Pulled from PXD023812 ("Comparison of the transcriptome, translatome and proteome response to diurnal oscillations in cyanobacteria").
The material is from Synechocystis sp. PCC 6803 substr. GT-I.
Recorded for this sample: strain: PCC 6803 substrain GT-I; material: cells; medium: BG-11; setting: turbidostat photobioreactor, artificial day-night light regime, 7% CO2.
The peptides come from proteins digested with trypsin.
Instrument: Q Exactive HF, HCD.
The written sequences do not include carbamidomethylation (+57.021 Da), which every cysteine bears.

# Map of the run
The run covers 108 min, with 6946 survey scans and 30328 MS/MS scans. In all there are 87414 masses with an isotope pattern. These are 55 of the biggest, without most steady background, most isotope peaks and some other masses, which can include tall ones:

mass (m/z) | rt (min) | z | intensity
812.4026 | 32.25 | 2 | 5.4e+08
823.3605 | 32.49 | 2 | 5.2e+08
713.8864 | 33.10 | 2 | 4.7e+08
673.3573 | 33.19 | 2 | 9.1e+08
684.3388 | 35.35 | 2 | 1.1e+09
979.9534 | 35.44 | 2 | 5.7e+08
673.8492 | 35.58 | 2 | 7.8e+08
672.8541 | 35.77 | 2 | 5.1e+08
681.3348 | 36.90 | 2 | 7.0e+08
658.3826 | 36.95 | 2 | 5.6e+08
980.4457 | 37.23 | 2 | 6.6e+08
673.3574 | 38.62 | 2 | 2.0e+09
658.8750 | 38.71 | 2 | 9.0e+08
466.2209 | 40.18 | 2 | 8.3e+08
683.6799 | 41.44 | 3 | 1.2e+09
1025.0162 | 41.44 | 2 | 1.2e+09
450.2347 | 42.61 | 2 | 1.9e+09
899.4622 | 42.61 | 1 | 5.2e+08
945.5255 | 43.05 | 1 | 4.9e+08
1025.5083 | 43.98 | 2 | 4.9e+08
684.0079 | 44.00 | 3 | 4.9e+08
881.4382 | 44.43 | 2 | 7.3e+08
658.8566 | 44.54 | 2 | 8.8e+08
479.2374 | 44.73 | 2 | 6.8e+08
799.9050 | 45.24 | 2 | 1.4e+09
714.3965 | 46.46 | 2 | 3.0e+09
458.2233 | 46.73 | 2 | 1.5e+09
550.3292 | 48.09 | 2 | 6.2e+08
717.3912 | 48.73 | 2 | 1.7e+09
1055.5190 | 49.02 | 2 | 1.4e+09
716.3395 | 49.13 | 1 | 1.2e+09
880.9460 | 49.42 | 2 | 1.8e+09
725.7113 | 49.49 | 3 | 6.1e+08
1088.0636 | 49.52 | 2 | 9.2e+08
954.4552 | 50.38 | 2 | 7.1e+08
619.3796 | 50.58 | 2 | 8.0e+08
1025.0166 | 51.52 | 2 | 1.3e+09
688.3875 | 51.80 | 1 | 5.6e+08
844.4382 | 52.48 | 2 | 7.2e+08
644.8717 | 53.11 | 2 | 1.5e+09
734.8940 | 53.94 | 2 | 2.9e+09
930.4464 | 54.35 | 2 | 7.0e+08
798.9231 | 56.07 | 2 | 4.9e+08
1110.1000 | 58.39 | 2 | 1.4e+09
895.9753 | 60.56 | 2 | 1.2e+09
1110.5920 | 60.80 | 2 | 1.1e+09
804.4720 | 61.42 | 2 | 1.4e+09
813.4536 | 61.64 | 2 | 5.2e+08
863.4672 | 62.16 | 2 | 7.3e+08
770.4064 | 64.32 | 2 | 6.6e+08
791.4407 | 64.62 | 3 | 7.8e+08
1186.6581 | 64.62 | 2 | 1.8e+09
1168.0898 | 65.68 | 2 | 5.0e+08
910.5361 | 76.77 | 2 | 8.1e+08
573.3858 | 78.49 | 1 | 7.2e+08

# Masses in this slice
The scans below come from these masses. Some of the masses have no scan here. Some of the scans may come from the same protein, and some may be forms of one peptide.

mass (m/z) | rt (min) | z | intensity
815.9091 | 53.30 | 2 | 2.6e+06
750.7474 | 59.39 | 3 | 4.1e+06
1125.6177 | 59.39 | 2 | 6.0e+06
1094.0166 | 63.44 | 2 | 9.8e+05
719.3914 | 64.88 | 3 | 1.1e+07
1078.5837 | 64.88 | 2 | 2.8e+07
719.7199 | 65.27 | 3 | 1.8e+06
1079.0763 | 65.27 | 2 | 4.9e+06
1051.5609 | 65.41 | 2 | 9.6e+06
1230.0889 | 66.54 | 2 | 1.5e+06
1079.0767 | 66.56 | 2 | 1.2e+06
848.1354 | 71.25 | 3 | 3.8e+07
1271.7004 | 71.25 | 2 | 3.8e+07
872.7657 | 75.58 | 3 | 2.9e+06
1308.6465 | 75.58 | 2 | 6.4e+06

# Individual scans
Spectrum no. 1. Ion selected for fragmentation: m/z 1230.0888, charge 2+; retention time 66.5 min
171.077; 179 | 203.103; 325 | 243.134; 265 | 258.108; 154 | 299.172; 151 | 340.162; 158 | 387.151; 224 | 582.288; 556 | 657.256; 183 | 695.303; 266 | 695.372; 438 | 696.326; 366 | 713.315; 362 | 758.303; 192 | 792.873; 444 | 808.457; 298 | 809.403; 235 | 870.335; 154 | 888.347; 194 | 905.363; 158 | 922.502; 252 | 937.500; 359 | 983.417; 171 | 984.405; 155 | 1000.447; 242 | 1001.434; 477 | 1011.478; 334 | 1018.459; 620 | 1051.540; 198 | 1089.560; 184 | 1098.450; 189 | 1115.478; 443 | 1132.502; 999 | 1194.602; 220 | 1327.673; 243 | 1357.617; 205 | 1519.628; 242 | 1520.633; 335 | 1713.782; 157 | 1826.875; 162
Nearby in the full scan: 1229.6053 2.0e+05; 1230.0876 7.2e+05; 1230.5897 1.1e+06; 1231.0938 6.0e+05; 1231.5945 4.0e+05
Peak labels: 203.103 y(2), 1327.673 y(13), 657.256 b(7), 758.303 b(8), 1018.459 b(10), 1132.502 b(11), 1357.617 b(14), 1713.782 b(17), 1826.875 b(18), 888.347 b(9)-NH3, 1000.447 b(10)-H2O, 1001.434 b(10)-NH3, 1115.478 b(11)-NH3, 243.134 internal LE, 299.172 internal ANL, 340.162 internal NPGA, 582.288 internal PGANLE
Ranked matches:
1) NAGGN[Deamidated]NQTFINPGANLELIESTSP [0.30]
2) N[Deamidated]AGGNNQTFINPGANLELIESTSP [0.25]
3) NAGGNN[Deamidated]QTFINPGANLELIESTSP [0.25]
4) NAGGNNQ[Deamidated]TFINPGANLELIESTSP [0.05]
Too few site-determining ions to place the modification firmly.
Protein: Sll1837 protein (sll1837, P73107)

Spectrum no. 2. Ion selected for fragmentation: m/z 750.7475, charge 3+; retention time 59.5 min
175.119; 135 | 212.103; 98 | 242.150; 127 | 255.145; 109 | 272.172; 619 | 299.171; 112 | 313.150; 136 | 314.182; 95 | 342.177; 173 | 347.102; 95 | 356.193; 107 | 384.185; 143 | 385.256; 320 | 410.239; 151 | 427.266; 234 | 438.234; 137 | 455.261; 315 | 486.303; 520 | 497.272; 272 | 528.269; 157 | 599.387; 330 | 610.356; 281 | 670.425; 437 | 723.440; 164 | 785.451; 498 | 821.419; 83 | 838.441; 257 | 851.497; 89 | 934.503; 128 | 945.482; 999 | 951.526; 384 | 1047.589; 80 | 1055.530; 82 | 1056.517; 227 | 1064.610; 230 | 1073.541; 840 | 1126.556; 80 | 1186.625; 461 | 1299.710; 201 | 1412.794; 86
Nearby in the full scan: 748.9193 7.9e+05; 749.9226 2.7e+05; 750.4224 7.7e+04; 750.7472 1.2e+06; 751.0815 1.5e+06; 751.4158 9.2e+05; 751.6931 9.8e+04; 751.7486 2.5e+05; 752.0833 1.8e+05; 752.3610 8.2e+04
Peak labels: 175.119 y(1), 272.172 y(2), 385.256 y(3), 486.303 y(4), 599.387 y(5), 670.425 y(6), 785.451 y(7), 945.482 y(8), 1073.541 y(9), 1186.625 y(10), 1299.710 y(11), 1412.794 y(12), 299.171 b(3), 356.193 b(4), 455.261 b(5), 838.441 b(9), 951.526 b(10), 1064.610 b(11), 255.145 y(2)-NH3, 1055.530 y(9)-H2O, 1056.517 y(9)-NH3, 528.269 y(9)-H2O++, 438.234 b(5)-NH3, 821.419 b(9)-NH3, 934.503 b(10)-NH3, 1047.589 b(11)-NH3, 427.266 a(5), 212.103 internal PN, 242.150 internal LQ, 313.150 internal PNT, 342.177 internal GQGV, 347.102 internal CDA, 384.185 internal PNTA, 497.272 internal PNTAL, 610.356 internal PNTALL
Ranked matches:
1) IGQGVPNTALLLQCDALTLPR [0.99]
Protein: Slr1506 protein (slr1506, P73946)

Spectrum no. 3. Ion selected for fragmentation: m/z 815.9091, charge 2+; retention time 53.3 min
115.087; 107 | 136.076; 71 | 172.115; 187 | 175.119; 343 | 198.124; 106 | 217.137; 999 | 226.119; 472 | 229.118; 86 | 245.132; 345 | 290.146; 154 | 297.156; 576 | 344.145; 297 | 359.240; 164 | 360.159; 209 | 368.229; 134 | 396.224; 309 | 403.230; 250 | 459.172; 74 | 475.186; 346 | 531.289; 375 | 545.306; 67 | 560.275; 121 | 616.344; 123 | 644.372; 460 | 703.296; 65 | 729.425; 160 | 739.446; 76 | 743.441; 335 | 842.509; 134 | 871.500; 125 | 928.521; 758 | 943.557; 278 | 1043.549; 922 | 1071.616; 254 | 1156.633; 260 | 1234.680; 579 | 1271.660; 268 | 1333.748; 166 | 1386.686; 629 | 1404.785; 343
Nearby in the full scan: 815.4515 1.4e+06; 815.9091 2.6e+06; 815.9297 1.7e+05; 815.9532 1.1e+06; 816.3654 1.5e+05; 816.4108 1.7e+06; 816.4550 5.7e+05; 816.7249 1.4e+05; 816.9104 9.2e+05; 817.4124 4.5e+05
Peak labels: 175.119 y(1), 290.146 y(2), 403.230 y(3), 531.289 y(4), 644.372 y(5), 743.441 y(6), 871.500 y(7), 928.521 y(8), 1043.549 y(9), 1156.633 y(10), 1271.660 y(11), 1386.686 y(12), 245.132 b(2), 360.159 b(3), 475.186 b(4), 703.296 b(6), 217.137 a(2), 229.118 internal LD, 344.145 internal LDD, 459.172 internal DDLD
Ranked matches:
1) MLDDLDGQVLQLDR [0.99]
Protein: Sll1950 protein (sll1950, P73818)

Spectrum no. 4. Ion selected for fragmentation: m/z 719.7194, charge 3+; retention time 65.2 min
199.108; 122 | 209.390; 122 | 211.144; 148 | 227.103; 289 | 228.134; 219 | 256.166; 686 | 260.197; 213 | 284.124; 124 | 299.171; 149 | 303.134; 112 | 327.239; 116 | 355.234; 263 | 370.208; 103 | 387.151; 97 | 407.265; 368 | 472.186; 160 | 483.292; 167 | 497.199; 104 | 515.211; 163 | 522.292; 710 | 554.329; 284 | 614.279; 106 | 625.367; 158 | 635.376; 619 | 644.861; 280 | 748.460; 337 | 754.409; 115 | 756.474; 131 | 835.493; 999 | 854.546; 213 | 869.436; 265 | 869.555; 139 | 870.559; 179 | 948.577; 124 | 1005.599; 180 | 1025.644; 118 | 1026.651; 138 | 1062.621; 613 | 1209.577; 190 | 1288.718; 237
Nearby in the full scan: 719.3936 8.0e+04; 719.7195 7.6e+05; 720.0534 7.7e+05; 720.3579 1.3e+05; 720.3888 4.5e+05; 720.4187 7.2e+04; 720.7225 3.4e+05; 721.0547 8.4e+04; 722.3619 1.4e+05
Peak labels: 260.197 y(2), 407.265 y(3), 522.292 y(4), 635.376 y(5), 748.460 y(6), 835.493 y(7), 948.577 y(8), 1005.599 y(9), 1062.621 y(10), 1288.718 y(12), 644.861 y(12)++, 256.166 b(3), 355.234 b(4), 483.292 b(5), 554.329 b(6), 625.367 b(7), 754.409 b(8), 869.436 b(9), 1209.577 b(13), 327.239 a(4), 199.108 internal PE-CO, 227.103 internal PE, 228.134 internal VQ, 284.124 internal PEG, 299.171 internal VQA, 370.208 internal VQAA, 387.151 internal AAED
Ranked matches:
1) AAIVQAAEDPEGGLSLIN[Deamidated]FIK [0.99]
Protein: Slr1506 protein (slr1506, P73946)

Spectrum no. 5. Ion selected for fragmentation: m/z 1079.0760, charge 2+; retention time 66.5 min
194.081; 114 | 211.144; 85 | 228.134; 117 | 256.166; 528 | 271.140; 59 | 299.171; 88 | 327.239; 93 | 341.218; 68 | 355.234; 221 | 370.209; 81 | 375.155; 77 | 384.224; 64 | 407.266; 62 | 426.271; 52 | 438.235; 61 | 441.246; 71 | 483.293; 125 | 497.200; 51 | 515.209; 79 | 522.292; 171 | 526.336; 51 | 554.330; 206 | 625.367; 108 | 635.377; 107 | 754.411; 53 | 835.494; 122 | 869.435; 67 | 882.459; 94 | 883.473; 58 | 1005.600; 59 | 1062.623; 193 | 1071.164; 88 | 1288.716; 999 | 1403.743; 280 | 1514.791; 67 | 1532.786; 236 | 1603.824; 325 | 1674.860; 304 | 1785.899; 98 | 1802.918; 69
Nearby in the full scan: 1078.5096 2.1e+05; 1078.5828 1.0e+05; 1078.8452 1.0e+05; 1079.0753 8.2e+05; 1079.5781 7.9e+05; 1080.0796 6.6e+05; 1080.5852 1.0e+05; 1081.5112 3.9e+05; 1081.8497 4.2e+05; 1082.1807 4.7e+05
The same neutral mass as scan 4, at another charge. The peaks in common include that scan's b(9), y(3), y(4), y(5), y(7), y(9), y(10) and y(12).
Peak labels: 407.266 y(3), 522.292 y(4), 635.377 y(5), 835.494 y(7), 1005.600 y(9), 1062.623 y(10), 1288.716 y(12), 1403.743 y(13), 1532.786 y(14), 1603.824 y(15), 1674.860 y(16), 1802.918 y(17), 256.166 b(3), 355.234 b(4), 483.293 b(5), 554.330 b(6), 625.367 b(7), 754.411 b(8), 869.435 b(9), 1785.899 y(17)-NH3, 327.239 a(4), 526.336 a(6), 228.134 internal VQ, 271.140 internal QAA, 299.171 internal VQA, 341.218 internal IVQ, 370.209 internal VQAA
Ranked matches:
1) AAIVQAAEDPEGGLSLIN[Deamidated]FIK [0.99]
Protein: Slr1506 protein (slr1506, P73946)

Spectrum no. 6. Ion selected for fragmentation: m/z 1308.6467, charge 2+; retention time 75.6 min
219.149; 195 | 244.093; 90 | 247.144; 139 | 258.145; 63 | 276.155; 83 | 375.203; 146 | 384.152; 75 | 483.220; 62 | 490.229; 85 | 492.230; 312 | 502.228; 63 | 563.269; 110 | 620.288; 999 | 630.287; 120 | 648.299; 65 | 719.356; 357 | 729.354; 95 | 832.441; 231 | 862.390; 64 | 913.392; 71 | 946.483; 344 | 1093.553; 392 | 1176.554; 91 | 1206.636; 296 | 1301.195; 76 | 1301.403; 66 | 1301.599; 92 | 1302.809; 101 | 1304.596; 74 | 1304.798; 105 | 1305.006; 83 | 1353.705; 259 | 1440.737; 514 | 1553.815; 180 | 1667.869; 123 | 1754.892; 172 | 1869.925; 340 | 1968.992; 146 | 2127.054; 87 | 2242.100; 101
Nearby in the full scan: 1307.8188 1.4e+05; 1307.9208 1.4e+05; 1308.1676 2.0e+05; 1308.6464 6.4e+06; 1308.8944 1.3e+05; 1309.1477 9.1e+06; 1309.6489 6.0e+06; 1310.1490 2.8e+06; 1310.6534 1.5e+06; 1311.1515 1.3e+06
Peak labels: 276.155 y(2), 492.230 y(4), 563.269 y(5), 620.288 y(6), 719.356 y(7), 832.441 y(8), 946.483 y(9), 1093.553 y(10), 1206.636 y(11), 1353.705 y(12), 1440.737 y(13), 1553.815 y(14), 1667.869 y(15), 1754.892 y(16), 1869.925 y(17), 1968.992 y(18), 2127.054 y(20), 2242.100 y(21), 247.144 b(2), 375.203 b(3), 490.229 b(4), 648.299 b(6), 862.390 b(8), 1176.554 b(11), 258.145 y(2)-H2O, 630.287 b(6)-H2O, 729.354 b(7)-H2O, 219.149 a(2), 244.093 internal QD
Ranked matches:
1) FVQDGTVDSNLSFLFNLVGASEEK [0.99]
Protein: Slr1506 protein (slr1506, P73946)

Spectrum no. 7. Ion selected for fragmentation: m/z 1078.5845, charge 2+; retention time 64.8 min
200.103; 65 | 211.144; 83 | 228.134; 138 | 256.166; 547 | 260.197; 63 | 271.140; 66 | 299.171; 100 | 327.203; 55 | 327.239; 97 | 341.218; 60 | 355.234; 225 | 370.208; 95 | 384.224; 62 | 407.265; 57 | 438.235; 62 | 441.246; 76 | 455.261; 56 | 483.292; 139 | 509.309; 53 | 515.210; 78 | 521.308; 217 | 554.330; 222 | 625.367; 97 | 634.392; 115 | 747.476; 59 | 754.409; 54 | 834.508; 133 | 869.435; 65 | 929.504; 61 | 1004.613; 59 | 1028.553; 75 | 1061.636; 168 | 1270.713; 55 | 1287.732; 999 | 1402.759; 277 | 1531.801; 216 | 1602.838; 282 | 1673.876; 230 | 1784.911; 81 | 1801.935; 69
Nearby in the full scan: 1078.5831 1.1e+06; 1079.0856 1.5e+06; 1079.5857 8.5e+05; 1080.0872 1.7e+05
Compared with scan 4, the neutral mass is about 0.98 Da lighter. Recurring here: that scan's b(4), b(5), b(6), b(7), b(8), b(9), y(2) and y(3). Shifted by that mass: scan 4's y(4) to 521.308, y(5) to 634.392, y(6) to 747.476, y(7) to 834.508, y(9) to 1004.613.
Peak labels: 260.197 y(2), 407.265 y(3), 521.308 y(4), 634.392 y(5), 747.476 y(6), 834.508 y(7), 1004.613 y(9), 1061.636 y(10), 1287.732 y(12), 1402.759 y(13), 1531.801 y(14), 1602.838 y(15), 1673.876 y(16), 1801.935 y(17), 256.166 b(3), 355.234 b(4), 483.292 b(5), 554.330 b(6), 625.367 b(7), 754.409 b(8), 869.435 b(9), 1270.713 y(12)-NH3, 1784.911 y(17)-NH3, 327.239 a(4), 200.103 internal QA, 228.134 internal VQ, 271.140 internal QAA, 299.171 internal VQA, 341.218 internal IVQ, 370.208 internal VQAA
Ranked matches:
1) AAIVQAAEDPEGGLSLINFIK [0.99]
Protein: Slr1506 protein (slr1506, P73946)

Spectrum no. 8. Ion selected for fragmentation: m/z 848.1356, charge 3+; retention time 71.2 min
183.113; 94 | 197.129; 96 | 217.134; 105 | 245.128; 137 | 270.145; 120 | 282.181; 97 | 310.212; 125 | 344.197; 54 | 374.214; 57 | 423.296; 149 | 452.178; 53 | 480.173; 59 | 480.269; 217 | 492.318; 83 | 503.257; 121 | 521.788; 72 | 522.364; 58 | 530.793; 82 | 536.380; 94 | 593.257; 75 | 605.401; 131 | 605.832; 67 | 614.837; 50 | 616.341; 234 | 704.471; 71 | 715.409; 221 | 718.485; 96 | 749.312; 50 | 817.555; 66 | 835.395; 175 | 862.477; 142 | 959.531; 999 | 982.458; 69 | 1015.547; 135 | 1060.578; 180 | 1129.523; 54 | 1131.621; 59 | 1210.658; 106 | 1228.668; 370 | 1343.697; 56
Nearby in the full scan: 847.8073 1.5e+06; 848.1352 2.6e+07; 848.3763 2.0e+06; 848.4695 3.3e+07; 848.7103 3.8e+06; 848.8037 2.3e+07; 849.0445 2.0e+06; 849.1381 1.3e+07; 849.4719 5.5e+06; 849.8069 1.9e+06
Peak labels: 374.214 y(3), 503.257 y(4), 616.341 y(5), 715.409 y(6), 862.477 y(7), 959.531 y(8), 480.269 y(8)++, 1060.578 y(9), 530.793 y(9)++, 1131.621 y(10), 1228.668 y(11), 614.837 y(11)++, 1343.697 y(12), 521.788 y(9)-H2O++, 1210.658 y(11)-H2O, 605.832 y(11)-H2O++, 183.113 b(2)-H2O, 282.181 b(3)-H2O, 704.471 b(7)-H2O, 817.555 b(8)-H2O, 197.129 internal VP, 217.134 internal PF-CO, 245.128 internal PF, 270.145 internal PAT, 310.212 internal PVL, 344.197 internal PFV, 423.296 internal PVLL, 536.380 internal PVLLL
Ranked matches:
1) VTVPVLLLGGSYDPATPFVLEQAR [0.90]
Protein: Slr1506 protein (slr1506, P73946)

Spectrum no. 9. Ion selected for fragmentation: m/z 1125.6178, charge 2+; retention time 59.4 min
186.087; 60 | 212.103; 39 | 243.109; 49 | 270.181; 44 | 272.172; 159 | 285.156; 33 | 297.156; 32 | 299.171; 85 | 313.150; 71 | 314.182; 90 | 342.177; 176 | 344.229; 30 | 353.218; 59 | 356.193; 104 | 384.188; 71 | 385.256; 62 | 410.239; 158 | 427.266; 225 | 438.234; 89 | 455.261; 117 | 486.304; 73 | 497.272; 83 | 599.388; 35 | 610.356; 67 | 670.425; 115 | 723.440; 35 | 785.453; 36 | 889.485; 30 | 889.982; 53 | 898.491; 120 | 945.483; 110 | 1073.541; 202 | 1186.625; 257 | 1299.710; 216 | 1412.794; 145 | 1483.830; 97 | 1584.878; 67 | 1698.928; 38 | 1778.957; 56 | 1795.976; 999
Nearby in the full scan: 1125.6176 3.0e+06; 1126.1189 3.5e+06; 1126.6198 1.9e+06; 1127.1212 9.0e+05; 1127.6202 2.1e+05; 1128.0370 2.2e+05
The same neutral mass as scan 2, in a different charge state and at about the same time. Shared peaks include scan 2's y(5), y(6), y(7), y(8), y(9), y(10), y(11) and y(12).
Peak labels: 272.172 y(2), 385.256 y(3), 486.304 y(4), 599.388 y(5), 670.425 y(6), 785.453 y(7), 945.483 y(8), 1073.541 y(9), 1186.625 y(10), 1299.710 y(11), 1412.794 y(12), 1483.830 y(13), 1584.878 y(14), 1698.928 y(15), 1795.976 y(16), 898.491 y(16)++, 299.171 b(3), 356.193 b(4), 455.261 b(5), 1778.957 y(16)-NH3, 889.485 y(16)-H2O++, 889.982 y(16)-NH3++, 438.234 b(5)-NH3, 427.266 a(5), 186.087 internal GQ, 212.103 internal PN, 243.109 internal GQG, 285.156 internal QGV, 313.150 internal PNT, 342.177 internal GQGV, 384.188 internal PNTA, 497.272 internal PNTAL, 610.356 internal PNTALL
Ranked matches:
1) IGQGVPNTALLLQCDALTLPR [0.99]
Protein: Slr1506 protein (slr1506, P73946)

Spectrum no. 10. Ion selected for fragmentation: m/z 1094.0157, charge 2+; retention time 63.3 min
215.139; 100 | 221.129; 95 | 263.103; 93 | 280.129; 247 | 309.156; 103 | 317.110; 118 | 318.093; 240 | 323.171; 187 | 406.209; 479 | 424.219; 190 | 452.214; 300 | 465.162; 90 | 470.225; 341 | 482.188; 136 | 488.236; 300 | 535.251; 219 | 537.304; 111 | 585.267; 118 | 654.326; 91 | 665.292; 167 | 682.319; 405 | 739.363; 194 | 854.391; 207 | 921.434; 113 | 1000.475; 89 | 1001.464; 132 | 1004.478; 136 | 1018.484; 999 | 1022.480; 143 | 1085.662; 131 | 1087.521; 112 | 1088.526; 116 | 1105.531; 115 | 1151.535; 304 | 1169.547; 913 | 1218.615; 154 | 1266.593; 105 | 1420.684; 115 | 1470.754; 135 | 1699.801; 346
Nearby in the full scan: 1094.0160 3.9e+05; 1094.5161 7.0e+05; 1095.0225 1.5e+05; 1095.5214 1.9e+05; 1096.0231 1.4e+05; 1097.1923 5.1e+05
Peak labels: 280.129 y(2), 482.188 y(4), 921.434 y(8), 1018.484 y(9), 1699.801 y(15), 488.236 b(5), 1022.480 b(10), 1169.547 b(11), 1266.593 b(12), 263.103 y(2)-NH3, 465.162 y(4)-NH3, 1000.475 y(9)-H2O, 1001.464 y(9)-NH3, 470.225 b(5)-H2O, 1004.478 b(10)-H2O, 1151.535 b(11)-H2O, 215.139 internal LT, 309.156 internal PPN, 317.110 internal SDN, 323.171 internal PPQ, 406.209 internal PPPN, 424.219 internal PPQT, 535.251 internal PPPNE, 537.304 internal PPQTI, 585.267 internal PPNEF, 682.319 internal PPPNEF
Ranked matches:
1) TN[Deamidated]GLTPPPNEFPPQTISDNF [0.85]
Protein: Slr1506 protein (slr1506, P73946)

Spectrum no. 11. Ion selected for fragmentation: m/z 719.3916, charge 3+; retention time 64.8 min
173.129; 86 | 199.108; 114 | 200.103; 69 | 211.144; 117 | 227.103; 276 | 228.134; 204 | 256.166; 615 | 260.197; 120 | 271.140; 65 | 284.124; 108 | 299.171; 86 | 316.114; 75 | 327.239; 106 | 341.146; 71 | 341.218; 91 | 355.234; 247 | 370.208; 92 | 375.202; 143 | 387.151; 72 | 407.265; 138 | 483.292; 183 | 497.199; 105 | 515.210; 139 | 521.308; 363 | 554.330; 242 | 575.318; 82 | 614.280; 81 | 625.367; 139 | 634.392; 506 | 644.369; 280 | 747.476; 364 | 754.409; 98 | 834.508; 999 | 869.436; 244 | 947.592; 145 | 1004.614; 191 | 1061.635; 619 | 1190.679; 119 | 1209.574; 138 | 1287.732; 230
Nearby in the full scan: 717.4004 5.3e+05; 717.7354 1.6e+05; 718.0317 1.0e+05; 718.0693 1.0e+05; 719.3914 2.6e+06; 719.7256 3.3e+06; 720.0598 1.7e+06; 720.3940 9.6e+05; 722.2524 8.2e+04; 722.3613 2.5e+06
The same neutral mass as scan 7, at another charge and at about the same time. The peaks in common include scan 7's y(3), y(4), y(5), y(6), y(7), y(9), y(10) and y(12).
Peak labels: 260.197 y(2), 407.265 y(3), 521.308 y(4), 634.392 y(5), 747.476 y(6), 834.508 y(7), 947.592 y(8), 1004.614 y(9), 1061.635 y(10), 1190.679 y(11), 1287.732 y(12), 644.369 y(12)++, 256.166 b(3), 355.234 b(4), 483.292 b(5), 554.330 b(6), 625.367 b(7), 754.409 b(8), 869.436 b(9), 1209.574 b(13), 327.239 a(4), 199.108 internal PE-CO, 200.103 internal QA, 227.103 internal PE, 228.134 internal VQ, 271.140 internal QAA, 284.124 internal PEG, 299.171 internal VQA, 316.114 internal AED, 341.146 internal PEGG, 341.218 internal IVQ, 370.208 internal VQAA, 375.202 internal INF, 387.151 internal AAED
Ranked matches:
1) AAIVQAAEDPEGGLSLINFIK [0.99]
Protein: Slr1506 protein (slr1506, P73946)

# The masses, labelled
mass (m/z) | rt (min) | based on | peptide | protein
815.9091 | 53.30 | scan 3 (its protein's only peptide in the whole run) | MLDDLDGQVLQLDR | Sll1950 protein (P73818) (rests on one peptide)
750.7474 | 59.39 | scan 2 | IGQGVPNTALLLQCDALTLPR | Slr1506 protein (P73946)
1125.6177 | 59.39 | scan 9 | IGQGVPNTALLLQCDALTLPR | Slr1506 protein (P73946)
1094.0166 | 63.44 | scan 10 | TN[Deamidated]GLTPPPNEFPPQTISDNF | Slr1506 protein (P73946)
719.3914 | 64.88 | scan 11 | AAIVQAAEDPEGGLSLINFIK | Slr1506 protein (P73946)
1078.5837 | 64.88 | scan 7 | AAIVQAAEDPEGGLSLINFIK | Slr1506 protein (P73946)
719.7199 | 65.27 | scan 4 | AAIVQAAEDPEGGLSLIN[Deamidated]FIK | Slr1506 protein (P73946)
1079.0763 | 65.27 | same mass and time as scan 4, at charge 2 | AAIVQAAEDPEGGLSLIN[Deamidated]FIK | Slr1506 protein (P73946)
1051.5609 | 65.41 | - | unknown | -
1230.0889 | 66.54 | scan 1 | NAGGN[Deamidated]NQTFINPGANLELIESTSP (site uncertain) | Sll1837 protein (P73107)
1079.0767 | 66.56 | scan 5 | AAIVQAAEDPEGGLSLIN[Deamidated]FIK | Slr1506 protein (P73946)
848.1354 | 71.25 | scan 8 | VTVPVLLLGGSYDPATPFVLEQAR | Slr1506 protein (P73946)
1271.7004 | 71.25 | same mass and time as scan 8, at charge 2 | VTVPVLLLGGSYDPATPFVLEQAR | Slr1506 protein (P73946)
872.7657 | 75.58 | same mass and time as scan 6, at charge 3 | FVQDGTVDSNLSFLFNLVGASEEK | Slr1506 protein (P73946)
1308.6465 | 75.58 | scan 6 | FVQDGTVDSNLSFLFNLVGASEEK | Slr1506 protein (P73946)

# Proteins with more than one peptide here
- Scans 2, 4, 5, 6, 7, 8, 9, 10 and 11: 5 peptides of Slr1506 protein (slr1506, P73946). These scans cover residues 99-122, 175-195, 413-433, 465-488 and 603-622 of its 622 residues.